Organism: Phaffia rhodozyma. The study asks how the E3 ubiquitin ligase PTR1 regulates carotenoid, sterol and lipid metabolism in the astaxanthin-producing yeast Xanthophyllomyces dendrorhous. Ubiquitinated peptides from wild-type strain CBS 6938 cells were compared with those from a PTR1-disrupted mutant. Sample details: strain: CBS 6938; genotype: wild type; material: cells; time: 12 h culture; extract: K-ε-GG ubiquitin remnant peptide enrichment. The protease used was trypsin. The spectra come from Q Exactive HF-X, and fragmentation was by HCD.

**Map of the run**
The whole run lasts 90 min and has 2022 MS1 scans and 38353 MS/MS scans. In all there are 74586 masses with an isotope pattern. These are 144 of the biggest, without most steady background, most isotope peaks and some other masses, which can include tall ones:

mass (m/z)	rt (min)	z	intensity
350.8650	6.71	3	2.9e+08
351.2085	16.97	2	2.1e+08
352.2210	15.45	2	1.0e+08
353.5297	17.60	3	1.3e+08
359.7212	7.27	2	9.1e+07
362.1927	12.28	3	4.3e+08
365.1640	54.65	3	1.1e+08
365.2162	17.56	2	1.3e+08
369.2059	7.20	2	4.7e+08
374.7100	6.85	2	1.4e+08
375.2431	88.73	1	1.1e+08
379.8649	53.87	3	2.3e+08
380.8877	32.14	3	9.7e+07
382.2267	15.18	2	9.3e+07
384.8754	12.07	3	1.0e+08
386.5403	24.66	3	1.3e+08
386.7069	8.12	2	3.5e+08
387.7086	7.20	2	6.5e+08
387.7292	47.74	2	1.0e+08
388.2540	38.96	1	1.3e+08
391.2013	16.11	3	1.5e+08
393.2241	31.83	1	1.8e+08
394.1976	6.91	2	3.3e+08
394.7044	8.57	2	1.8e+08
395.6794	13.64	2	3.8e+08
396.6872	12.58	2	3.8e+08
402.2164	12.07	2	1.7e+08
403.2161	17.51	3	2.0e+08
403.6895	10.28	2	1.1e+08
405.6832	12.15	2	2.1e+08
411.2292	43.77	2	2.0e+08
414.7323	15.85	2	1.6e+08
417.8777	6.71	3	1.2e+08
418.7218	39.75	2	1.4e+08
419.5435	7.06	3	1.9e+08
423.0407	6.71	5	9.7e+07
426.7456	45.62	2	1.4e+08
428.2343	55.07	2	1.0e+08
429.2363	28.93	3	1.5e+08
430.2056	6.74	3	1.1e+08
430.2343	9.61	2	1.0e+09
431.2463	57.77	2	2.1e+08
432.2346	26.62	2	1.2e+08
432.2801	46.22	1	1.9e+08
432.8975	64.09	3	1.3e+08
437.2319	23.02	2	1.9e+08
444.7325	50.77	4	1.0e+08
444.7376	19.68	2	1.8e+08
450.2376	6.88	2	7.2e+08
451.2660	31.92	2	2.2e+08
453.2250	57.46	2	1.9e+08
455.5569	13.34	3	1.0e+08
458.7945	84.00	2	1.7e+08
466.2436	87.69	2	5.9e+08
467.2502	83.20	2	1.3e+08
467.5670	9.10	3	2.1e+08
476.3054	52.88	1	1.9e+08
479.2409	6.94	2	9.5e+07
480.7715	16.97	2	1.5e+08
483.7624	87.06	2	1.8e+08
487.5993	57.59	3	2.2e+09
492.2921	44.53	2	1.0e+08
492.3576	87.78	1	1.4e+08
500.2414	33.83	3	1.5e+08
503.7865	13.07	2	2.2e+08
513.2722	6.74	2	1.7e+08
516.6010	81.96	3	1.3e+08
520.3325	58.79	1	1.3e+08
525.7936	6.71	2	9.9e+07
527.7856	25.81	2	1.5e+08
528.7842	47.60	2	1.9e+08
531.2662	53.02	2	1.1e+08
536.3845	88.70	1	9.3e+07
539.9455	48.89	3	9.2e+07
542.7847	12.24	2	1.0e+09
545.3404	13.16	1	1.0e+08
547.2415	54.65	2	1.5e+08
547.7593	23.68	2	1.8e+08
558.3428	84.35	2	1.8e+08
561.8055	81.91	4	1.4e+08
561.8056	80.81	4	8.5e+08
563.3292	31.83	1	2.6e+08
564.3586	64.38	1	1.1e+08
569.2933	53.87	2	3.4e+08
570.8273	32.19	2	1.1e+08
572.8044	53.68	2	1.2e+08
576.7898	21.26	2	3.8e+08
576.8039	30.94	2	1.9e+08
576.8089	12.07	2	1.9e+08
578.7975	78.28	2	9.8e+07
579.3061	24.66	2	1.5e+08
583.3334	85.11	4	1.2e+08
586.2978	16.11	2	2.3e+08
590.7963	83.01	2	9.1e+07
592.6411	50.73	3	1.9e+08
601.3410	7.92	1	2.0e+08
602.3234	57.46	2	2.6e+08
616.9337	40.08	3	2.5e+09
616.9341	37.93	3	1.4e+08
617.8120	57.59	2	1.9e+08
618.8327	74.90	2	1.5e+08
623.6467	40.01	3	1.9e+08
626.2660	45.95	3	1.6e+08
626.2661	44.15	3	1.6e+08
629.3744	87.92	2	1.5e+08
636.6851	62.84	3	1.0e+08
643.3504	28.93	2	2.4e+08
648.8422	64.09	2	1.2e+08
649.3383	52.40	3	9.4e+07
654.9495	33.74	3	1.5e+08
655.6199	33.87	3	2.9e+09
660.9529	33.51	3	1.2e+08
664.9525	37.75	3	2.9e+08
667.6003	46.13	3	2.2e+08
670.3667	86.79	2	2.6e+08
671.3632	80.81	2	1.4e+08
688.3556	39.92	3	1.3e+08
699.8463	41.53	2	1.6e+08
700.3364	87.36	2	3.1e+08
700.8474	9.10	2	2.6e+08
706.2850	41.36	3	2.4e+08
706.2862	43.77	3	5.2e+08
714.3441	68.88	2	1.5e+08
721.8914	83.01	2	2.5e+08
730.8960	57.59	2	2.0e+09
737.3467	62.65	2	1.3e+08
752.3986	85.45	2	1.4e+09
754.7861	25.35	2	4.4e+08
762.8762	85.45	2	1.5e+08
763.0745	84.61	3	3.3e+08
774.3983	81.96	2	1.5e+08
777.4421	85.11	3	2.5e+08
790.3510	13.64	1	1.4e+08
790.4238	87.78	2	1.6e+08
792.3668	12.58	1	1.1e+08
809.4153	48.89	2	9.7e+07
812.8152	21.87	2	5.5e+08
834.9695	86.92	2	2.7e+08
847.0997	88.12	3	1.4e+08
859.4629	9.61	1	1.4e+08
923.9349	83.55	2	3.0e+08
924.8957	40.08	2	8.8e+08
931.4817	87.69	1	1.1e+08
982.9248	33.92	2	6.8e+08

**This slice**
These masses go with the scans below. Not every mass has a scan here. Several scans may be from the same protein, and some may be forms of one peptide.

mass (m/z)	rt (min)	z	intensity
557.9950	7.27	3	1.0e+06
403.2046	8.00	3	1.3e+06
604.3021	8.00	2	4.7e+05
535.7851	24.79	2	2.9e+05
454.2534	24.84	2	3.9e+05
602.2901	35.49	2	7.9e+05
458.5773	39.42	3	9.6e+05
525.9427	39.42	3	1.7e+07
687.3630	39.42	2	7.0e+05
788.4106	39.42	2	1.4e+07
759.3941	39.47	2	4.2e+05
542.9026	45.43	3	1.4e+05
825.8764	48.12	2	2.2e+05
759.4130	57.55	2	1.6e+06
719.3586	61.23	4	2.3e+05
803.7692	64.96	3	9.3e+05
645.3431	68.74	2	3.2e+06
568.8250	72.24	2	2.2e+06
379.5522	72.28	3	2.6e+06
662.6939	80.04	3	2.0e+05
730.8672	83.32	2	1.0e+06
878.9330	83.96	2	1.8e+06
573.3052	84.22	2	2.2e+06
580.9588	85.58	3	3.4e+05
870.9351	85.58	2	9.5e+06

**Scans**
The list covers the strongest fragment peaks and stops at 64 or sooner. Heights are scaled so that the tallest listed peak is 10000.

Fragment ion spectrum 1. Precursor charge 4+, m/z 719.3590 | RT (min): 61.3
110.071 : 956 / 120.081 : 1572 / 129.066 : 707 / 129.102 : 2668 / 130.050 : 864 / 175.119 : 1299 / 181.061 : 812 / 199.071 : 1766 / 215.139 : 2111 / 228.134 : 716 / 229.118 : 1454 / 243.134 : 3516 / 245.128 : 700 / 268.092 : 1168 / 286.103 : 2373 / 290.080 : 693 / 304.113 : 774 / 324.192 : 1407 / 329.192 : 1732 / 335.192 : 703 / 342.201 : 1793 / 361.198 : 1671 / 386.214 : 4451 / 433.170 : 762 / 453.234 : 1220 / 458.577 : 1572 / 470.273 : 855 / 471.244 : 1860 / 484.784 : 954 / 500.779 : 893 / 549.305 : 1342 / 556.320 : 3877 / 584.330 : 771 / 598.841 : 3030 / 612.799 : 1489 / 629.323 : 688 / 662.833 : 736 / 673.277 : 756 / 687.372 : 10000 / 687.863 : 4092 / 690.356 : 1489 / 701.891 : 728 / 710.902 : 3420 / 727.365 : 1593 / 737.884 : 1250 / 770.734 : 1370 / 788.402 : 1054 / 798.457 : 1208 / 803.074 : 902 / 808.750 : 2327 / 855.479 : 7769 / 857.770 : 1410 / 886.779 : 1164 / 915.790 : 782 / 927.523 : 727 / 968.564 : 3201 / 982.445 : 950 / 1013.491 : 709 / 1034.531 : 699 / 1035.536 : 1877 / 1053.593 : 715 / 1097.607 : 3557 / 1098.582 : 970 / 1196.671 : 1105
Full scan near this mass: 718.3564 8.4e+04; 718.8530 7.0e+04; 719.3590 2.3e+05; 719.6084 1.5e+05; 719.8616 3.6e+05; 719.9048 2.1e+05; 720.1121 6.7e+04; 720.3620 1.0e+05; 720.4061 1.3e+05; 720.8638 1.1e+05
Plausible peptides:
* (+42.01)-SSSFNLQHNK(+114.04)TTPFEGQKPGTSGLR	0.98
Source protein: phosphoglucomutase (alpha-D-glucose-1,6-bisphosphate-dependent) (A0A0F7SJW7, Phaffia rhodozyma)
Annotation:
110.071,immonium H
120.081,immonium F
130.050,b1
175.119,y1
199.071,b2-H2O
286.103,b3-H2O
304.113,b3
433.170,b4-H2O
458.577,y13+++
500.779,y10++
687.372,y7
690.356,y18+++
737.884,y14++
770.734,y20+++
788.402,y15++
808.750,y21+++
857.770,y22+++
886.779,y23+++
915.790,y24+++

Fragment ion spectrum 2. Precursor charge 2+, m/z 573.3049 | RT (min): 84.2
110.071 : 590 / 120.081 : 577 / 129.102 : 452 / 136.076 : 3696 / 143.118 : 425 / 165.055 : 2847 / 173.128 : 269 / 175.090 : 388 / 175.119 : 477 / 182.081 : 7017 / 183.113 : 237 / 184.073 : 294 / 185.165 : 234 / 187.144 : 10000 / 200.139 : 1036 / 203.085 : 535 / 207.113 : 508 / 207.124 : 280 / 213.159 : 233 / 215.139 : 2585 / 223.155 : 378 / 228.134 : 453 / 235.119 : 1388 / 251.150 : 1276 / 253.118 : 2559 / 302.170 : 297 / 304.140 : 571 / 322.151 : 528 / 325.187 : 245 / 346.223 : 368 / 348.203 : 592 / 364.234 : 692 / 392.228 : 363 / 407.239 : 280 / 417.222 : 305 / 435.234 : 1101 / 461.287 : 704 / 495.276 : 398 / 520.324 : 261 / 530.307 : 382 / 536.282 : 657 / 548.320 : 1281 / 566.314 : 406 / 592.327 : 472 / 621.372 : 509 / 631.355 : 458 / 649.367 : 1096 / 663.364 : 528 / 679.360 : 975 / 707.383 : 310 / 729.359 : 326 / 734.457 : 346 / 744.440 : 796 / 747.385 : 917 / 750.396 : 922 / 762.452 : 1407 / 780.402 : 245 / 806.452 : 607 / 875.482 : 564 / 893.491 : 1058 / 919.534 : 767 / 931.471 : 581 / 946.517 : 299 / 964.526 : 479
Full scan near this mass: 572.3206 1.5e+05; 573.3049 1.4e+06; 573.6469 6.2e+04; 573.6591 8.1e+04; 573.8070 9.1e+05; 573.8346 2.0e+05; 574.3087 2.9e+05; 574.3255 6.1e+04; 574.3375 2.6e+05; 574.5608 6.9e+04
Plausible peptides:
* TLSPHLLMAY	0.99
Source protein: Proteasome subunit beta (A0A0F7SKV3, Phaffia rhodozyma)
Annotation:
110.071,immonium H
136.076,immonium Y
175.090,int MA-CO
182.081,y1
187.144,a2
203.085,int MA
207.124,int PH-CO
215.139,b2
223.155,int HL-CO
235.119,int PH
251.150,int HL
253.118,y2
302.170,b3
304.140,int SPH-H2O
322.151,int SPH
325.187,b6++
348.203,int PHL
364.234,int HLL
435.234,int LSPH
461.287,int PHLL
495.276,int HLLM
536.282,b5
592.327,int PHLLM
621.372,a6
631.355,b6-H2O
649.367,b6
663.364,int PHLLMA
734.457,a7
744.440,b7-H2O
747.385,y6
762.452,b7
875.482,b8-H2O
893.491,b8
931.471,y8
946.517,b9-H2O
964.526,b9

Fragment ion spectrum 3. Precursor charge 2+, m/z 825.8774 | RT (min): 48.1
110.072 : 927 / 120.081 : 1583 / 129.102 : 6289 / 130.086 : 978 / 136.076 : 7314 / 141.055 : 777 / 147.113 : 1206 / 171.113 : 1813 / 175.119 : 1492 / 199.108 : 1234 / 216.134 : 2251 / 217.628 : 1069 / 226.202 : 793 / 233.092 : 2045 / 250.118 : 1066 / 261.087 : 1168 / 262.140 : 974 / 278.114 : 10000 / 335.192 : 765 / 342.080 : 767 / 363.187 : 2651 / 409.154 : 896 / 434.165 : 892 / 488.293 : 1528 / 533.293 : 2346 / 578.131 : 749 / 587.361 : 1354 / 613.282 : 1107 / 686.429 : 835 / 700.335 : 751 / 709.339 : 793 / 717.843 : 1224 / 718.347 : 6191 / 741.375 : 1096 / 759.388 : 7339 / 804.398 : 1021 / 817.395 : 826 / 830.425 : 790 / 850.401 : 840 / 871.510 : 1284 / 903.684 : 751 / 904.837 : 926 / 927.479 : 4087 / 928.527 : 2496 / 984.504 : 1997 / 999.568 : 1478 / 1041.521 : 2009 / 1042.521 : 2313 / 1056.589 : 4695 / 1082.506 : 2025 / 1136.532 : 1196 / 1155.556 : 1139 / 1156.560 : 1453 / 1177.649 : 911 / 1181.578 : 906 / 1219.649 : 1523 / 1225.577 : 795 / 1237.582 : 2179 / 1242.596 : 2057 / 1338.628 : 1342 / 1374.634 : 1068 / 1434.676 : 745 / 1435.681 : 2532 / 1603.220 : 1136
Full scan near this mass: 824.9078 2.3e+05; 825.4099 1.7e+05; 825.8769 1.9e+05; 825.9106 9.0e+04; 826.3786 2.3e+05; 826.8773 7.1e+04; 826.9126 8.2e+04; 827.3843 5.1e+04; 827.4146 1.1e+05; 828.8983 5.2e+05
Plausible peptides:
* YNMSNGGPAPEGITDK	0.99
Source protein: phosphoglucomutase (alpha-D-glucose-1,6-bisphosphate-dependent) (A0A0F7SJW7, Phaffia rhodozyma)
Annotation:
129.102,y1-H2O
130.086,y1-NH3
136.076,immonium Y
147.113,y1
171.113,int GI
250.118,a2
261.087,b2-NH3
262.140,y2
278.114,b2
363.187,y3
409.154,b3
533.293,y5
613.282,y13-NH3++
741.375,y7-H2O
759.388,y7
830.425,y8
927.479,y9
984.504,y10
1041.521,y11
1042.521,y11 iso1
1155.556,y12
1156.560,y12 iso1
1225.577,y13-NH3
1242.596,y13

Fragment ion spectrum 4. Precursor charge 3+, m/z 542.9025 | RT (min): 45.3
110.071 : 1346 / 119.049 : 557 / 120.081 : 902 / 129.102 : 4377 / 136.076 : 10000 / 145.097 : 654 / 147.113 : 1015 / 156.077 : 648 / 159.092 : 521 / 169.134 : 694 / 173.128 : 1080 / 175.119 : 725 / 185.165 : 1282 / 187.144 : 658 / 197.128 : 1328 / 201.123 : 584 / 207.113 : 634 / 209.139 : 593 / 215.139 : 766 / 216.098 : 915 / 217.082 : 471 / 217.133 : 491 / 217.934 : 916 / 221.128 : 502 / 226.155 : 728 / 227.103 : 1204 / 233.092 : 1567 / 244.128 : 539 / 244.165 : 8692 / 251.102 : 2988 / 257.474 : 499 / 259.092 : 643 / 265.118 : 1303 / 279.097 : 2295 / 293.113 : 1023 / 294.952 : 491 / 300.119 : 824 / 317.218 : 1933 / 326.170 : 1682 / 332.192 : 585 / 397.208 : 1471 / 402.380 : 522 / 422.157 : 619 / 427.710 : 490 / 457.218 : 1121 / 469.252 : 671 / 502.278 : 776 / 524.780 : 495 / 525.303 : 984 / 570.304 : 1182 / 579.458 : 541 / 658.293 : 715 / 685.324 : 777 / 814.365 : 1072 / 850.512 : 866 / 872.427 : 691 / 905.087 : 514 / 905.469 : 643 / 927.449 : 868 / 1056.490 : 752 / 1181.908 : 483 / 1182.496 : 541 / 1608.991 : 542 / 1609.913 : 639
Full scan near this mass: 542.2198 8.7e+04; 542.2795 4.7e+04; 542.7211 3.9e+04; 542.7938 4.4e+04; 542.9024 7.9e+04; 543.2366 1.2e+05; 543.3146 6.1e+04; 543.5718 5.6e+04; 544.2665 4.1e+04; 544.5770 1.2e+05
Plausible peptides:
* YDYEEIESEHANK	0.99
Source protein: phosphoglucomutase (alpha-D-glucose-1,6-bisphosphate-dependent) (A0A0F7SJW7, Phaffia rhodozyma)
Annotation:
110.071,immonium H
129.102,y1-H2O
136.076,immonium Y
147.113,y1
244.128,y2-NH3
251.102,a2
279.097,b2
332.192,y3
422.157,int YEE
469.252,y4
685.324,y6
814.365,y7
927.449,y8
1056.490,y9

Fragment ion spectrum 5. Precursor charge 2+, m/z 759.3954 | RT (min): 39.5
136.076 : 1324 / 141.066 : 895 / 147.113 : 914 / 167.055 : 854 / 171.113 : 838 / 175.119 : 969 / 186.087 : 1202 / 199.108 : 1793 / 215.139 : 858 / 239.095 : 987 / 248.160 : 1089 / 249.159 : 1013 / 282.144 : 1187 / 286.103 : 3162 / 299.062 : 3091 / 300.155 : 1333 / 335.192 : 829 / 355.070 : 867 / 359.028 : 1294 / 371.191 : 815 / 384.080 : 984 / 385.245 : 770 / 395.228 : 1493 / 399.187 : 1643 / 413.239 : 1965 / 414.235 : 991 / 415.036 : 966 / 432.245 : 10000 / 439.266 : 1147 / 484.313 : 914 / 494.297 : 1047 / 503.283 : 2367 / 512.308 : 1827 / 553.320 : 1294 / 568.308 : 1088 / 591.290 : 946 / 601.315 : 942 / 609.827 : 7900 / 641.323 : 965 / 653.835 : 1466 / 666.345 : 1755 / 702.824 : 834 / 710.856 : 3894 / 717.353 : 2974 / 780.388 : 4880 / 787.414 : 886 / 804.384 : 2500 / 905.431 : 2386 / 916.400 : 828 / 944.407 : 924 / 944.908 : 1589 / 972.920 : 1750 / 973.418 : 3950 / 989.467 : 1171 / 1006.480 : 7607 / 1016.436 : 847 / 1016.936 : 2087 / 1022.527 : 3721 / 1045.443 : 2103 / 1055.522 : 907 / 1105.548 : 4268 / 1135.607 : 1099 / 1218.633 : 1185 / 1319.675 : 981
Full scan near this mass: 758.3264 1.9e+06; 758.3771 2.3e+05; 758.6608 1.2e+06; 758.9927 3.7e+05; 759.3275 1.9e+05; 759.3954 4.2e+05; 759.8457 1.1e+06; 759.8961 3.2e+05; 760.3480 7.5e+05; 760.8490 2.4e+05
Plausible peptides:
* TPTLVTTSPSSSPSR	0.99
Source protein: Predicted membrane protein (A0A0F7SG28, Phaffia rhodozyma)
Annotation:
171.113,a2
175.119,y1
199.108,b2
282.144,b3-H2O
300.155,b3
385.245,a4
395.228,b4-H2O
413.239,b4
484.313,a5
494.297,b5-H2O
512.308,b5
717.353,y7
804.384,y8
905.431,y9
1006.480,y10
1105.548,y11
1218.633,y12
1319.675,y13

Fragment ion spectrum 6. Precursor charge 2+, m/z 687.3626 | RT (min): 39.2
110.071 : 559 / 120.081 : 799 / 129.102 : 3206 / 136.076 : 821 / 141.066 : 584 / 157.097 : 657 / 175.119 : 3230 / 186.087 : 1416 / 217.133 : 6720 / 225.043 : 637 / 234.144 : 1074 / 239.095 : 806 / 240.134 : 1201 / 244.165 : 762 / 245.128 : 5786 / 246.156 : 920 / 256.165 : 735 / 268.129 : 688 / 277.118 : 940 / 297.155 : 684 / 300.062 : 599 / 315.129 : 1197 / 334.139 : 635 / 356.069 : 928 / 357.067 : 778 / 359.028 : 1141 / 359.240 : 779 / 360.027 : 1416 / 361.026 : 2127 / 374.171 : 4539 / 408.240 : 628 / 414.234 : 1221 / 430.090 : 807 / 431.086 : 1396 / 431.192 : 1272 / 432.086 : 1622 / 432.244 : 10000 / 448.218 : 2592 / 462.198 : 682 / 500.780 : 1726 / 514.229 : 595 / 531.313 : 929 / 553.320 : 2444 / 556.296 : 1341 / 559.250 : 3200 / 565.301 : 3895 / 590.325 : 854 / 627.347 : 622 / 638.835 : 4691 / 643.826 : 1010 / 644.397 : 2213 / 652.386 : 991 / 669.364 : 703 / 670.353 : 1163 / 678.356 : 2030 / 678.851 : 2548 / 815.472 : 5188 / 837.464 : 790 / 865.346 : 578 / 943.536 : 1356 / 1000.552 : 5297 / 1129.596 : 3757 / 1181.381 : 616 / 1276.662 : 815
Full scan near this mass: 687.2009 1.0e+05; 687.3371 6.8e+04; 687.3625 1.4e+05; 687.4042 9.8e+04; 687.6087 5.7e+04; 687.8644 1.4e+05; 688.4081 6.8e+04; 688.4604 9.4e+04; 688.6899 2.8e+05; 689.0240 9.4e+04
Plausible peptides:
* PFEGQKPGTSGLR	0.99
Source protein: phosphoglucomutase (alpha-D-glucose-1,6-bisphosphate-dependent) (A0A0F7SJW7, Phaffia rhodozyma)
Annotation:
120.081,immonium F
175.119,y1
186.087,int GQ
217.133,a2
245.128,b2
277.118,int FE
315.129,int EGQ
334.139,int FEG
374.171,b3
408.240,y8++
431.192,b4
462.198,int FEGQ
500.780,y10++
556.296,y11-H2O++
559.250,b5
565.301,y11++
590.325,y6
638.835,y12++
669.364,y7-H2O
670.353,y7-NH3
678.356,precursor-H2O++
678.851,precursor-NH3++
815.472,y8
943.536,y9
1000.552,y10
1129.596,y11
1276.662,y12

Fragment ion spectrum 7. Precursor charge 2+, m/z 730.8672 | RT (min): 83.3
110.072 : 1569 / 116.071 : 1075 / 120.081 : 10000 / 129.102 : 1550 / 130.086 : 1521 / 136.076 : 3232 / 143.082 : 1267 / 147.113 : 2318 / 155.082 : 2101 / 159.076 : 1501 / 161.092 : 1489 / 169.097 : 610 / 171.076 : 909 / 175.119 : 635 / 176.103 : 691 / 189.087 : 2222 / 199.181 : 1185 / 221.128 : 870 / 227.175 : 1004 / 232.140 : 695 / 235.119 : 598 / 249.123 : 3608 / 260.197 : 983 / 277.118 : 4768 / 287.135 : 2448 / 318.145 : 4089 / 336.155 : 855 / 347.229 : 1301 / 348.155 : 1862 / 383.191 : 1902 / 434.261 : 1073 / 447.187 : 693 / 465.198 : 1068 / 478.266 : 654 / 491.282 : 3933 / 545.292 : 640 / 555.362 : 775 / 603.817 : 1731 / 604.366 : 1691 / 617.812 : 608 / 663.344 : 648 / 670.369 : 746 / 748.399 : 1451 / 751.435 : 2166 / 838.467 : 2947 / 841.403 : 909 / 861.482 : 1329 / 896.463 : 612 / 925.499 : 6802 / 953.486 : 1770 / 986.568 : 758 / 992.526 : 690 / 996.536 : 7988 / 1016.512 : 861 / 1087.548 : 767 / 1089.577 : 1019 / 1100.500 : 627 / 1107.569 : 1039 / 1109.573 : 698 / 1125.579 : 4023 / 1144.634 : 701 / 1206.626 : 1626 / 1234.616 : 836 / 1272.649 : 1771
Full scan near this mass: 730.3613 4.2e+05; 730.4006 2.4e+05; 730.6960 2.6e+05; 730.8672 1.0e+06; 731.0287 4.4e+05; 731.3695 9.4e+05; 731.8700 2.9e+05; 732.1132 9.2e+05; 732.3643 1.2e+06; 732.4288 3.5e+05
Plausible peptides:
* STFEASSFIGSSLK	0.99
Source protein: phosphoglucomutase (alpha-D-glucose-1,6-bisphosphate-dependent) (A0A0F7SJW7, Phaffia rhodozyma)
Annotation:
120.081,immonium F
129.102,y1-H2O
130.086,y1-NH3
147.113,y1
161.092,a2
171.076,b2-H2O
189.087,b2
221.128,int TF-CO
249.123,int TF
260.197,y2
277.118,int FE
318.145,b3-H2O
336.155,b3
347.229,y3
348.155,int FEA
434.261,y4
447.187,b4-H2O
465.198,b4
491.282,y5
604.366,y6
751.435,y7
838.467,y8
925.499,y9
996.536,y10
1107.569,y11-H2O
1125.579,y11
1272.649,y12
Likely co-fragmented peptide: TGQIIETHSISPGLDYPGVGPEHSWLK/4 at m/z 730.37, with b2 159.076, b3 287.135, y5 670.369, y7 896.463, y8 953.486, y10 1109.573, y11 1206.626

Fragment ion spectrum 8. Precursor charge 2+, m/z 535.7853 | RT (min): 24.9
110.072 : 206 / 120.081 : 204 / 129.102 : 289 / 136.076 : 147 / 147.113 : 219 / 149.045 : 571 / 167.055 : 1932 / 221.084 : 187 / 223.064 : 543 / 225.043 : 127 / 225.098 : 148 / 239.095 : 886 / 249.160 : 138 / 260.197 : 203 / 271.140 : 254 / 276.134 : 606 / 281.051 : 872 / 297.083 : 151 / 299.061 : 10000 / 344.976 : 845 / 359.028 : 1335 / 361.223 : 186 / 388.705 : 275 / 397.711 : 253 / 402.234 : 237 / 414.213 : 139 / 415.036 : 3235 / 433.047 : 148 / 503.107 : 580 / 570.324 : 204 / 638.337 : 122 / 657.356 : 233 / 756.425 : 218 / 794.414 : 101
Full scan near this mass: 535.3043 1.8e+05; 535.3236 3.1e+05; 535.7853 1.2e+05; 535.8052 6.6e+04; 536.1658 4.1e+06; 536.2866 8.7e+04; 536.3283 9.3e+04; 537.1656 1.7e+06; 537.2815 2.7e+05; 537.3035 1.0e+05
Plausible peptides:
* YLHSPAPGTK	0.90
Source protein: phosphoglucomutase (alpha-D-glucose-1,6-bisphosphate-dependent) (A0A0F7SJW7, Phaffia rhodozyma)
Annotation:
110.072,immonium H
129.102,y1-H2O
136.076,immonium Y
147.113,y1
249.160,a2
388.705,y8-H2O++
397.711,y8++
402.234,y4
414.213,b3
570.324,y6
657.356,y7
794.414,y8

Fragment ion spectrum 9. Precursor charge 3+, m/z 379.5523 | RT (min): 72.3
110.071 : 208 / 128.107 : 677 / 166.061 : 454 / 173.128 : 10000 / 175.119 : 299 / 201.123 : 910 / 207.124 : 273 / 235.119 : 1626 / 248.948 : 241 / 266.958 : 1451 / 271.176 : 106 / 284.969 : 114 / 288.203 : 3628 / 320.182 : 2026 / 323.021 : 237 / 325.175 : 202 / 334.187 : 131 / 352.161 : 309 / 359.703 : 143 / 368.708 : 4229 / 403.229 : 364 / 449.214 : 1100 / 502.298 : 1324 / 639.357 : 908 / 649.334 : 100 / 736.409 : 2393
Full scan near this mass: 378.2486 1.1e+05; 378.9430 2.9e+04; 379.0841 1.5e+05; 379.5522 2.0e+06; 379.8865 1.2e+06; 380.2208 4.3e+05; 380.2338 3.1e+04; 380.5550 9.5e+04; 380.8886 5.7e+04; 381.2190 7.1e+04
Plausible peptides:
* SISIPHVDLR	0.99
Source protein: phosphoglucomutase (alpha-D-glucose-1,6-bisphosphate-dependent) (A0A0F7SJW7, Phaffia rhodozyma)
Annotation:
110.071,immonium H
173.128,a2
175.119,y1
201.123,b2
207.124,int PH-CO
235.119,int PH
271.176,y2-NH3
288.203,y2
320.182,y5++
334.187,int PHV
352.161,int HVD
359.703,y6-H2O++
368.708,y6++
403.229,y3
449.214,int PHVD
502.298,y4
639.357,y5
736.409,y6

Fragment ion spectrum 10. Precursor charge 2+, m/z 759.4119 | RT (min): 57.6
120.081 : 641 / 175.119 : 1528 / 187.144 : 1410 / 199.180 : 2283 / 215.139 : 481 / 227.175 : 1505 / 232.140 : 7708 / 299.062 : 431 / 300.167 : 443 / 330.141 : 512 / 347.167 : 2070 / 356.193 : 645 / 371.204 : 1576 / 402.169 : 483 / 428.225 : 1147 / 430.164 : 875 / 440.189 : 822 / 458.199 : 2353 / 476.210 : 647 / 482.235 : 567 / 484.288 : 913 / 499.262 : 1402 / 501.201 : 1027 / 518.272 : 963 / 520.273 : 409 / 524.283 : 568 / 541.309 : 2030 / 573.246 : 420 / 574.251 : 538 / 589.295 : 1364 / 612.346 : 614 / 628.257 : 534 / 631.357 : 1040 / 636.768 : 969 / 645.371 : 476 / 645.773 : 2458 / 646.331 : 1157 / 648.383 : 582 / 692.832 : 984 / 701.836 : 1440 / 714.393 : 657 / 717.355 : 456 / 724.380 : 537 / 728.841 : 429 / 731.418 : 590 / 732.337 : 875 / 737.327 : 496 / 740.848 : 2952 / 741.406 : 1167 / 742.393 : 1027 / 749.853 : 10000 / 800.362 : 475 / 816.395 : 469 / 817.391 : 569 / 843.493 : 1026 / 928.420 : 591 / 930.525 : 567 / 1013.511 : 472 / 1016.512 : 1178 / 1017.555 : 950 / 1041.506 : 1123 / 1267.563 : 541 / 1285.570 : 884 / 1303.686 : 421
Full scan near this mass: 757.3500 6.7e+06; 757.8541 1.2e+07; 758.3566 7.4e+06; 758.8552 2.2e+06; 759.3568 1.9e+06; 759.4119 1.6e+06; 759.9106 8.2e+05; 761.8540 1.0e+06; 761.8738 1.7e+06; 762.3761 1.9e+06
Plausible peptides:
* TLGTQSSPLLASASGK	0.90
Source protein: Up-regulated during septation protein 1 domain-containing protein (A0A0F7STD8, Phaffia rhodozyma)
Annotation:
187.144,a2
215.139,b2
520.273,y6
843.493,y9
930.525,y10
1017.555,y11
1303.686,y14

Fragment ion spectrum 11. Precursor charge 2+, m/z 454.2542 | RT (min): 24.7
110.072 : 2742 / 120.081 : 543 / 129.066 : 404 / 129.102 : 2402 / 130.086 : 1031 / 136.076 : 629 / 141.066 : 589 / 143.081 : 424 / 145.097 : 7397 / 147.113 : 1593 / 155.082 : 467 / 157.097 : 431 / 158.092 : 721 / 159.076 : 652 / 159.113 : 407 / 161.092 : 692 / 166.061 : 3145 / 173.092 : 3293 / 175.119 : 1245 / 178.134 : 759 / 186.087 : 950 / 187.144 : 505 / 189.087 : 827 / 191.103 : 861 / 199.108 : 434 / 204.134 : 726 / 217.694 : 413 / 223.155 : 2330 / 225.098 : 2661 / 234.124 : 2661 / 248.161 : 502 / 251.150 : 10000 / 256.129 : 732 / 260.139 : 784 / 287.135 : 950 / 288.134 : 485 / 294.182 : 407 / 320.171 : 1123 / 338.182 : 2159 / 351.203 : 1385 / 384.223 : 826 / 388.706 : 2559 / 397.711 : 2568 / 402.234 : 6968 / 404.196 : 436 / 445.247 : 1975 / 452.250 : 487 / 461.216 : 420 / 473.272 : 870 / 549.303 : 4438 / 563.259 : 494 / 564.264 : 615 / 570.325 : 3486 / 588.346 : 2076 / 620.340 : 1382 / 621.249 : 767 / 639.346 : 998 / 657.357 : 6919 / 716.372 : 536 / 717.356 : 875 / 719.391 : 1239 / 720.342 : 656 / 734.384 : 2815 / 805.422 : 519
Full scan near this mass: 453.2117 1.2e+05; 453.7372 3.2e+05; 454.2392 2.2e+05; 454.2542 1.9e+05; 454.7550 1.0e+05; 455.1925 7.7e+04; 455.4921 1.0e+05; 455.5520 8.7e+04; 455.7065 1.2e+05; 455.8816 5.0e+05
Relative to scan 8, the neutral mass is about 163.06 Da lighter. Recurring here: that scan's y1, y4, y6, y7 and y8++. Moved by the same mass: that scan's b3 to 251.150 (b2 here).
Plausible peptides:
* LHSPAPGTK	0.99
Source protein: phosphoglucomutase (alpha-D-glucose-1,6-bisphosphate-dependent) (A0A0F7SJW7, Phaffia rhodozyma)
Annotation:
110.072,immonium H
129.102,y1-H2O
130.086,y1-NH3
141.066,int GT-H2O
147.113,y1
155.082,int PG
159.076,int GT
223.155,a2
225.098,int HS
248.161,y2
251.150,b2
256.129,int SPA
320.171,b3-H2O
338.182,b3
384.223,y4-H2O
388.706,y8-H2O++
397.711,y8++
402.234,y4
445.247,precursor-H2O++
473.272,y5
570.325,y6
639.346,y7-H2O
657.357,y7

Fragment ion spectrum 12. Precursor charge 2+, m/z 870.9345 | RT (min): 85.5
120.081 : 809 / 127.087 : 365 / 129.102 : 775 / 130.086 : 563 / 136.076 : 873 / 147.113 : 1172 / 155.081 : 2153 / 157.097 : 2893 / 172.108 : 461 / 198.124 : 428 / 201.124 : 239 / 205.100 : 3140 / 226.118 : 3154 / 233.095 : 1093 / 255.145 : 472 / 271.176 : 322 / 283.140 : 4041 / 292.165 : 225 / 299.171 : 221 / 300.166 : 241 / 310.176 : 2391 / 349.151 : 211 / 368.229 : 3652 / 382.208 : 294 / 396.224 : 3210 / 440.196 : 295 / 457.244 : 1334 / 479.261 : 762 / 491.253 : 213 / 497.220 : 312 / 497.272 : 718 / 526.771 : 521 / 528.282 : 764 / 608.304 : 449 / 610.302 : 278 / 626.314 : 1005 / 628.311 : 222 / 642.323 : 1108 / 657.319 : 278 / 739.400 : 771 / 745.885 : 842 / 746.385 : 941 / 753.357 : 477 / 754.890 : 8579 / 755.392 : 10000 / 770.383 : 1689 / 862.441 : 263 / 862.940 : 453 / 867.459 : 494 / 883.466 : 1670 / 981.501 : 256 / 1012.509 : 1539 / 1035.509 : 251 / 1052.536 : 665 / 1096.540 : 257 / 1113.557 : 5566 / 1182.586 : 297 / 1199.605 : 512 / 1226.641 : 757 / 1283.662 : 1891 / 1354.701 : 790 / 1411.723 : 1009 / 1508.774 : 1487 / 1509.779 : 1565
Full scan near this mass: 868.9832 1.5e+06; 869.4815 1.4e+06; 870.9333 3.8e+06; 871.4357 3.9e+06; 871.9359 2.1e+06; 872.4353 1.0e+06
Plausible peptides:
* TMPGAGITEIQNAFYK	0.99
Source protein: phosphoglucomutase (alpha-D-glucose-1,6-bisphosphate-dependent) (A0A0F7SJW7, Phaffia rhodozyma)
Annotation:
120.081,immonium F
127.087,int PG-CO
129.102,y1-H2O
130.086,y1-NH3
136.076,immonium Y
147.113,y1
155.081,int PG
205.100,a2
226.118,int PGA
233.095,b2
283.140,int PGAG
292.165,y2-H2O
299.171,int GAGI
310.176,y2
396.224,int PGAGI
440.196,b5-H2O
457.244,y3
497.220,b6-H2O
497.272,int PGAGIT
528.282,y4
610.302,b7-H2O
628.311,b7
642.323,y5
745.885,y14-H2O++
746.385,y14-H2O++ iso1
753.357,y6-NH3
754.890,y14++
755.392,y14++ iso1
770.383,y6
883.466,y7
1012.509,y8
1096.540,y9-NH3
1113.557,y9
1226.641,y10
1283.662,y11
1354.701,y12
1411.723,y13
1508.774,y14
1509.779,y14 iso1

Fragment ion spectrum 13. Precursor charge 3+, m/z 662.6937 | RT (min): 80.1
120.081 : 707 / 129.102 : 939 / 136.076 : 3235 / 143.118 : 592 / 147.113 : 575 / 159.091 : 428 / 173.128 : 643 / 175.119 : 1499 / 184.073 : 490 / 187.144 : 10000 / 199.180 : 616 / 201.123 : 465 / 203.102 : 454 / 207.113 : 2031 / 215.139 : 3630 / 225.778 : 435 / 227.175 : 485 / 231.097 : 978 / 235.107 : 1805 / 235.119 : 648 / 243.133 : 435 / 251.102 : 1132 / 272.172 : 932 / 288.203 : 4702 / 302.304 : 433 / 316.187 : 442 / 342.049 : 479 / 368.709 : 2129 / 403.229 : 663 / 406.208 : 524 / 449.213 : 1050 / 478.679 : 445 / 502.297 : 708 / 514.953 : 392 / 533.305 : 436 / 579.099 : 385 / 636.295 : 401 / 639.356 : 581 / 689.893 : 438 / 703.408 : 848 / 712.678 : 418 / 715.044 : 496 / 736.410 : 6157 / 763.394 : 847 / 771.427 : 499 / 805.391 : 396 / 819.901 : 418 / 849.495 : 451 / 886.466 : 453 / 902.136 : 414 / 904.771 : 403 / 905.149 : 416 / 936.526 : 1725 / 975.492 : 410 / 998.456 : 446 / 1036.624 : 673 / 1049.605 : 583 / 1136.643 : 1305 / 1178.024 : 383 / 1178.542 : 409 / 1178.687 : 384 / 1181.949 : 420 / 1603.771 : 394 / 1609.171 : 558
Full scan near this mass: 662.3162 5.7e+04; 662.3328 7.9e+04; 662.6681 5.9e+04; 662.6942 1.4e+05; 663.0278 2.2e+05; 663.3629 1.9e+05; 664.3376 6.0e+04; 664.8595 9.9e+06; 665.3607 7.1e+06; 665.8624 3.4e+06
Relative to scan 9, this peptide measures about 849.42 Da heavier. Recurring here: scan 9's y1, y2, y3, y4, y5, y6 and y6++.
Plausible peptides:
* TITEYK(+114.04)SISIPHVDLR	0.99
Source protein: phosphoglucomutase (alpha-D-glucose-1,6-bisphosphate-dependent) (A0A0F7SJW7, Phaffia rhodozyma)
Annotation:
136.076,immonium Y
173.128,int SI-CO
175.119,y1
187.144,a2
201.123,int SI
203.102,int TE-CO
215.139,b2
231.097,int TE
235.119,int PH
288.203,y2
316.187,b3
368.709,y6++
403.229,y3
406.208,int YK(+114.04)
449.213,int PHVD
502.297,y4
636.295,int TEYK(+114.04)
639.356,y5
689.893,y11++
736.410,y6
771.427,y12++
849.495,y7
886.466,y14++
936.526,y8
1049.605,y9
1136.643,y10

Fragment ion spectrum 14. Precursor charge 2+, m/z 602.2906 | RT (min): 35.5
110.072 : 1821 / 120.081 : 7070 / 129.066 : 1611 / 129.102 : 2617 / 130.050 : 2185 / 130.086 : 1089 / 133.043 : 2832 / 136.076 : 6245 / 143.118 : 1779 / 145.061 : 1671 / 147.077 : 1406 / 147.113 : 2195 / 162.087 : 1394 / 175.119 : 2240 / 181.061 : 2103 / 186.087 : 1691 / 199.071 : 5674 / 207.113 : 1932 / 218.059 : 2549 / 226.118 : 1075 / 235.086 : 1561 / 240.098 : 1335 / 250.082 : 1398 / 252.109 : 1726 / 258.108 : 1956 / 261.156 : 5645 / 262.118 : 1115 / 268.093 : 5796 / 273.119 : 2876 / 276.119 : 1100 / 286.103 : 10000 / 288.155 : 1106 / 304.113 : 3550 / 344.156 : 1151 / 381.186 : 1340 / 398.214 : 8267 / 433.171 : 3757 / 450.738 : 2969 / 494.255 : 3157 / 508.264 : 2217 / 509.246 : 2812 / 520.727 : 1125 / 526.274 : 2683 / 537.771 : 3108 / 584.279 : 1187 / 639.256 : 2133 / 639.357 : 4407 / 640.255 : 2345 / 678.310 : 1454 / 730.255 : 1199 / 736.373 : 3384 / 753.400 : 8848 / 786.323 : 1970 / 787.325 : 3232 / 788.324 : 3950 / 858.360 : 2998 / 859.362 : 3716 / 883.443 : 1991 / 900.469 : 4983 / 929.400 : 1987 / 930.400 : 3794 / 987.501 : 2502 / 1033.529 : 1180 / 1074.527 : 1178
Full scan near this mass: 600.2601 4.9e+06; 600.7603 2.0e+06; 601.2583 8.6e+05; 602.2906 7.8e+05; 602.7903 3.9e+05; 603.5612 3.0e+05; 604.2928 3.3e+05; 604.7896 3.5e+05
Plausible peptides:
* (+42.01)-SSSFNLQHNK	0.99
Source protein: phosphoglucomutase (alpha-D-glucose-1,6-bisphosphate-dependent) (A0A0F7SJW7, Phaffia rhodozyma)
Annotation:
110.072,immonium H
120.081,immonium F
129.102,y1-H2O
130.050,b1
130.086,y1-NH3
147.113,y1
199.071,b2-H2O
252.109,int HN
261.156,y2
262.118,int FN
276.119,a3
286.103,b3-H2O
304.113,b3
381.186,y3-NH3
398.214,y3
433.171,b4-H2O
450.738,y7++
494.255,y8++
508.264,y4-H2O
509.246,y4-NH3
520.727,b9-NH3++
526.274,y4
537.771,y9++
639.357,y5
678.310,b6
736.373,y6-NH3
753.400,y6
883.443,y7-NH3
900.469,y7
987.501,y8
1074.527,y9

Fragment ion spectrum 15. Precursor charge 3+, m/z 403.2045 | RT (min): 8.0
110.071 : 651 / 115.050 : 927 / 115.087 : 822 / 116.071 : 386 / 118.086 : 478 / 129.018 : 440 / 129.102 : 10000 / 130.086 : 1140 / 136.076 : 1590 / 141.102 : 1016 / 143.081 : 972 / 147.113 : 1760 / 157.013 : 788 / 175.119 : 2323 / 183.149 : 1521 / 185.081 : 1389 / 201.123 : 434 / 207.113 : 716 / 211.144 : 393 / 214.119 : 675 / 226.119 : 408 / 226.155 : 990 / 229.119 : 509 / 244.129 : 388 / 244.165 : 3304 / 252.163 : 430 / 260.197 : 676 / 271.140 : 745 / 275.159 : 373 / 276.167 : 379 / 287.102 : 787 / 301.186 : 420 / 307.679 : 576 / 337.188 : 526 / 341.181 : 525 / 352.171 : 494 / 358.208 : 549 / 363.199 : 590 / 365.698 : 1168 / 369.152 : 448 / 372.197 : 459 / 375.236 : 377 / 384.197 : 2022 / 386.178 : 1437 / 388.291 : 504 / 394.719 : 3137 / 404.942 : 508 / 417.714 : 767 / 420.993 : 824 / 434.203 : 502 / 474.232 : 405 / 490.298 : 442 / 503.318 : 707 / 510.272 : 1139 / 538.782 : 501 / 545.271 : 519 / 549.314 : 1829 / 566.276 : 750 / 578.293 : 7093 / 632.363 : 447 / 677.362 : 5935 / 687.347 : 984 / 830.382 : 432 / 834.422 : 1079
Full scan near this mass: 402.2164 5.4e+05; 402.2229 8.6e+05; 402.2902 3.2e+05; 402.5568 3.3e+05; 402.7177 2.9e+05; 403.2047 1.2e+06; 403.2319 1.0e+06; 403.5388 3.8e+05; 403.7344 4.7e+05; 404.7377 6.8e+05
Plausible peptides:
* MK(+114.04)SDEDKIK	0.90
Source protein: Proteasome subunit beta (A0A0F7SKV3, Phaffia rhodozyma)
Annotation:
129.102,y1-H2O
130.086,y1-NH3
147.113,y1
252.163,y4++
260.197,y2
307.679,y5-H2O++
388.291,y3
417.714,y7++
503.318,y4
538.782,y8++
632.363,y5
834.422,y7

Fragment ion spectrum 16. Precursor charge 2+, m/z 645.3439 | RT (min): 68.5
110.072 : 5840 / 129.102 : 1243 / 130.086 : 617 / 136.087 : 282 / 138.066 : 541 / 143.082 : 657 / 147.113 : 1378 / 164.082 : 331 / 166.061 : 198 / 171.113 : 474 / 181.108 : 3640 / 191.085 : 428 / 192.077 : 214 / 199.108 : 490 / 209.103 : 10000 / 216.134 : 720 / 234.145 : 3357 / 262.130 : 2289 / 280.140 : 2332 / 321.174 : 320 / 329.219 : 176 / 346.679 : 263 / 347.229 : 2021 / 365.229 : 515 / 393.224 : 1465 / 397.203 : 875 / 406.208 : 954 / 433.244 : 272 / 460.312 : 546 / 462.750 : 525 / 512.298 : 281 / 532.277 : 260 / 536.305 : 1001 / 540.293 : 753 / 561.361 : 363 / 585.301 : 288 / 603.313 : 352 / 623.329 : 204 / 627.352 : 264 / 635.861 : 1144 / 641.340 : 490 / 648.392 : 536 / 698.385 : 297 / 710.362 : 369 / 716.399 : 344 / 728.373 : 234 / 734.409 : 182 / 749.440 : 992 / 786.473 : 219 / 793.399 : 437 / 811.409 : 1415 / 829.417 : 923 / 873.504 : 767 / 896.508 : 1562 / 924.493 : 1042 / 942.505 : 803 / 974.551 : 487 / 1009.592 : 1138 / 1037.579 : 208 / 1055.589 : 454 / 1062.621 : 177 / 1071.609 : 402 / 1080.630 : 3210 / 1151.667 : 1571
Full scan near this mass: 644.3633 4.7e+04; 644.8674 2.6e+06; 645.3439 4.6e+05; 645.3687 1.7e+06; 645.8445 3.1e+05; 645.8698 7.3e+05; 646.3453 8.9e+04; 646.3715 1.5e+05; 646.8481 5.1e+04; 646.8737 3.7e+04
Plausible peptides:
* SMPTSGAIDLVAK	0.90
Source protein: phosphoglucomutase (alpha-D-glucose-1,6-bisphosphate-dependent) (A0A0F7SJW7, Phaffia rhodozyma)
Annotation:
129.102,y1-H2O
130.086,y1-NH3
147.113,y1
191.085,a2
365.229,y7++
536.305,y11++
786.473,y8
873.504,y9
974.551,y10
1071.609,y11
Likely co-fragmented peptide: HAALFTSTILSK/2 at m/z 644.87, with b2 209.103, y2 234.145, b3 280.140, y3 347.229, b4 393.224, y4 460.312, b5 540.293, y5 561.361, b6 641.340, y6 648.392, b7 728.373, y7 749.440, b8 829.417, y8 896.508, b9 942.505, y9 1009.592, b10 1055.589, y10 1080.630, y11 1151.667

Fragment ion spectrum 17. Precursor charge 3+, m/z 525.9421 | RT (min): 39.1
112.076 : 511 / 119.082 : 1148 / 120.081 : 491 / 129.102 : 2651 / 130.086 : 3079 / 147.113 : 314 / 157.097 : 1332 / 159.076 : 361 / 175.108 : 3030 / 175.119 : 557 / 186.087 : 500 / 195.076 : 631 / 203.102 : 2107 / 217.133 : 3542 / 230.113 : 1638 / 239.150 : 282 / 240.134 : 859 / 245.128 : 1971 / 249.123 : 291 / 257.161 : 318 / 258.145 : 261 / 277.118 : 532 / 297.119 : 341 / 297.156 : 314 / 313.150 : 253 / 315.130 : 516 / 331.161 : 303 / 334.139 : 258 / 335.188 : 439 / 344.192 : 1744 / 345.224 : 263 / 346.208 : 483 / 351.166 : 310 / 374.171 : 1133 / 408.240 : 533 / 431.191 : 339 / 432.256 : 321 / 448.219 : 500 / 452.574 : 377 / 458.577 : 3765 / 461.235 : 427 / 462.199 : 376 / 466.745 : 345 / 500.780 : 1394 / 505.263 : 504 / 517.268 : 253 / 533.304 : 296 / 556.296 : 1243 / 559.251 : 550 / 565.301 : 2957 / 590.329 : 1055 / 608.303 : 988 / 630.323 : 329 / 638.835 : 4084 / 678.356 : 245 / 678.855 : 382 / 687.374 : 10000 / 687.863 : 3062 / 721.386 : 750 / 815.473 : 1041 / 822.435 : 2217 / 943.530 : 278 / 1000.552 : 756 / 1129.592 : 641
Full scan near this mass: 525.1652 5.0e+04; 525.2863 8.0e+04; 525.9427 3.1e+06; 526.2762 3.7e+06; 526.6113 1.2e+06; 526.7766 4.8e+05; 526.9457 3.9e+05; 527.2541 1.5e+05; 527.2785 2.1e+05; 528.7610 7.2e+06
Relative to scan 6, the neutral mass is about 202.09 Da heavier. The two peak together, so the shorter may have broken off the longer in the ion source. The peaks in common include scan 6's y8, y8++, y9, y10, y10++, y11, y11++ and y12++.
Plausible peptides:
* TTPFEGQKPGTSGLR	0.99
Source protein: phosphoglucomutase (alpha-D-glucose-1,6-bisphosphate-dependent) (A0A0F7SJW7, Phaffia rhodozyma)
Annotation:
120.081,immonium F
159.076,int GT
175.108,a2
175.119,y1
186.087,int GQ
203.102,b2
217.133,int PF-CO
240.134,int SGL-H2O
245.128,int PF
249.123,int FE-CO
257.161,int QK
258.145,int SGL
277.118,int FE
297.119,int EGQ-H2O
315.130,int EGQ
334.139,int FEG
335.188,y7-H2O++
344.192,y7++
345.224,y3
374.171,int PFE
408.240,y8++
431.191,int PFEG
432.256,y4
458.577,y13+++
462.199,int FEGQ
500.780,y10++
533.304,y5
556.296,y11-H2O++
559.251,int PFEGQ
565.301,y11++
590.329,y6
630.323,y12-NH3++
638.835,y12++
678.356,y13-H2O++
678.855,y13-NH3++
687.374,y7
815.473,y8
943.530,y9
1000.552,y10
1129.592,y11

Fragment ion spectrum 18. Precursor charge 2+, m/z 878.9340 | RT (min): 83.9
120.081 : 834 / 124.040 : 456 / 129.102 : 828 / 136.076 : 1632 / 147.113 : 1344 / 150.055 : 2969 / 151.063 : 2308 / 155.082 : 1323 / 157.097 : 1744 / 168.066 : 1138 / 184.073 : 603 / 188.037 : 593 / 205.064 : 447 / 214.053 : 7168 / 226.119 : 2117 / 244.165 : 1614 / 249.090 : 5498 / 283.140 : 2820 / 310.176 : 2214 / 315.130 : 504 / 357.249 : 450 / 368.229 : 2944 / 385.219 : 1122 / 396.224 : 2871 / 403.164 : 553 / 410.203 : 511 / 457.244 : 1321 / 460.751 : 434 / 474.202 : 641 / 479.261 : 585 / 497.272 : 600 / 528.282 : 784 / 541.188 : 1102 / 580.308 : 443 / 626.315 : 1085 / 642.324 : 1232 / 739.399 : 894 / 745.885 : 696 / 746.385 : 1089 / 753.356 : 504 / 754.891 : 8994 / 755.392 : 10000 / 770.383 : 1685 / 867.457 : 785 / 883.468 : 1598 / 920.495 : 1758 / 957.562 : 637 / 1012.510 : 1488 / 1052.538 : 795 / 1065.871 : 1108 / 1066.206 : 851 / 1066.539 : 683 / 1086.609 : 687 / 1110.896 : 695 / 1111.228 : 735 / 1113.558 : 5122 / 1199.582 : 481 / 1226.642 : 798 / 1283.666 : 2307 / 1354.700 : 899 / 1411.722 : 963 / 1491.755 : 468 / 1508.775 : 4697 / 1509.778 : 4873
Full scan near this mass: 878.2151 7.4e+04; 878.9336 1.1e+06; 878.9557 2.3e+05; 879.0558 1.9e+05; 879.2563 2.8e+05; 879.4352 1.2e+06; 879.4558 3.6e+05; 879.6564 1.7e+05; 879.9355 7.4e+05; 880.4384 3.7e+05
Compared with scan 12, this peptide measures about 16.00 Da heavier. Shared peaks include scan 12's y8, y9, y10, y11, y12, y13, y14 and y14++. Shifted by that mass: scan 12's b2 to 249.090.
Plausible peptides:
* TM(+15.99)PGAGITEIQNAFYK	0.99
Source protein: phosphoglucomutase (alpha-D-glucose-1,6-bisphosphate-dependent) (A0A0F7SJW7, Phaffia rhodozyma)
Annotation:
120.081,immonium F
129.102,y1-H2O
136.076,immonium Y
147.113,y1
155.082,int PG
226.119,int PGA
249.090,b2
283.140,int PGAG
310.176,y2
396.224,int PGAGI
403.164,b4
410.203,b5-CH4SO
457.244,y3
474.202,b5
497.272,int PGAGIT
528.282,y4
580.308,b7-CH4SO
642.324,y5
745.885,y14-H2O++
746.385,y14-NH3++
753.356,y6-NH3
754.891,y14++
755.392,y14++ iso1
770.383,y6
883.468,y7
1012.510,y8
1113.558,y9
1226.642,y10
1283.666,y11
1354.700,y12
1411.722,y13
1491.755,y14-NH3
1508.775,y14
1509.778,y14 iso1

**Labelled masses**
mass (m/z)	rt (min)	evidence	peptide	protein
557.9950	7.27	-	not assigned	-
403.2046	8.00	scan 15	MK(+114.04)SDEDKIK	Proteasome subunit beta (A0A0F7SKV3)
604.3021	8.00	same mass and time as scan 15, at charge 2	MK(+114.04)SDEDKIK	Proteasome subunit beta (A0A0F7SKV3)
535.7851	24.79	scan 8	YLHSPAPGTK	phosphoglucomutase (alpha-D-glucose-1,6-bisphosphate-dependent) (A0A0F7SJW7)
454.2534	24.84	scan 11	LHSPAPGTK	phosphoglucomutase (alpha-D-glucose-1,6-bisphosphate-dependent) (A0A0F7SJW7)
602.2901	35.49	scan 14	(+42.01)-SSSFNLQHNK	phosphoglucomutase (alpha-D-glucose-1,6-bisphosphate-dependent) (A0A0F7SJW7)
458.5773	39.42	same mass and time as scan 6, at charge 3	PFEGQKPGTSGLR	phosphoglucomutase (alpha-D-glucose-1,6-bisphosphate-dependent) (A0A0F7SJW7)
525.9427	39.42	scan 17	TTPFEGQKPGTSGLR	phosphoglucomutase (alpha-D-glucose-1,6-bisphosphate-dependent) (A0A0F7SJW7)
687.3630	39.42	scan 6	PFEGQKPGTSGLR	phosphoglucomutase (alpha-D-glucose-1,6-bisphosphate-dependent) (A0A0F7SJW7)
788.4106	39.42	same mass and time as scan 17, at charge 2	TTPFEGQKPGTSGLR	phosphoglucomutase (alpha-D-glucose-1,6-bisphosphate-dependent) (A0A0F7SJW7)
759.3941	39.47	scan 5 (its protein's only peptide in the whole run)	TPTLVTTSPSSSPSR	Predicted membrane protein (A0A0F7SG28) (rests on one peptide)
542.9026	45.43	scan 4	YDYEEIESEHANK	phosphoglucomutase (alpha-D-glucose-1,6-bisphosphate-dependent) (A0A0F7SJW7)
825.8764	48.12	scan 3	YNMSNGGPAPEGITDK	phosphoglucomutase (alpha-D-glucose-1,6-bisphosphate-dependent) (A0A0F7SJW7)
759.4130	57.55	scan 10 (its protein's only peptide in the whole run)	TLGTQSSPLLASASGK	Up-regulated during septation protein 1 domain-containing protein (A0A0F7STD8) (rests on one peptide)
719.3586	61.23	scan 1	(+42.01)-SSSFNLQHNK(+114.04)TTPFEGQKPGTSGLR	phosphoglucomutase (alpha-D-glucose-1,6-bisphosphate-dependent) (A0A0F7SJW7)
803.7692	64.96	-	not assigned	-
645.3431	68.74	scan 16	SMPTSGAIDLVAK	phosphoglucomutase (alpha-D-glucose-1,6-bisphosphate-dependent) (A0A0F7SJW7)
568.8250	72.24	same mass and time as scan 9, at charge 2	SISIPHVDLR	phosphoglucomutase (alpha-D-glucose-1,6-bisphosphate-dependent) (A0A0F7SJW7)
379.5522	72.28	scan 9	SISIPHVDLR	phosphoglucomutase (alpha-D-glucose-1,6-bisphosphate-dependent) (A0A0F7SJW7)
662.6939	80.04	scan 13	TITEYK(+114.04)SISIPHVDLR	phosphoglucomutase (alpha-D-glucose-1,6-bisphosphate-dependent) (A0A0F7SJW7)
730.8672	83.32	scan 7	STFEASSFIGSSLK	phosphoglucomutase (alpha-D-glucose-1,6-bisphosphate-dependent) (A0A0F7SJW7)
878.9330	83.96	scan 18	TM(+15.99)PGAGITEIQNAFYK	phosphoglucomutase (alpha-D-glucose-1,6-bisphosphate-dependent) (A0A0F7SJW7)
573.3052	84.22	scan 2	TLSPHLLMAY	Proteasome subunit beta (A0A0F7SKV3)
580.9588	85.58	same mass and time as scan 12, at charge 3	TMPGAGITEIQNAFYK	phosphoglucomutase (alpha-D-glucose-1,6-bisphosphate-dependent) (A0A0F7SJW7)
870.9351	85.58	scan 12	TMPGAGITEIQNAFYK	phosphoglucomutase (alpha-D-glucose-1,6-bisphosphate-dependent) (A0A0F7SJW7)

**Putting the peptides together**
- Scans 1, 3, 4, 6, 7, 8, 9, 11, 12, 13, 14, 16, 17 and 18: 13 peptides of phosphoglucomutase (alpha-D-glucose-1,6-bisphosphate-dependent) (A0A0F7SJW7, Phaffia rhodozyma). These scans cover residues 2-26, 132-147, 154-169, 206-215, 332-344, 406-421, 431-443 and 450-463 of its 567 residues.
- Scans 2 and 15: 2 peptides of Proteasome subunit beta (A0A0F7SKV3, Phaffia rhodozyma). These scans cover residues 28-46 of its 197 residues.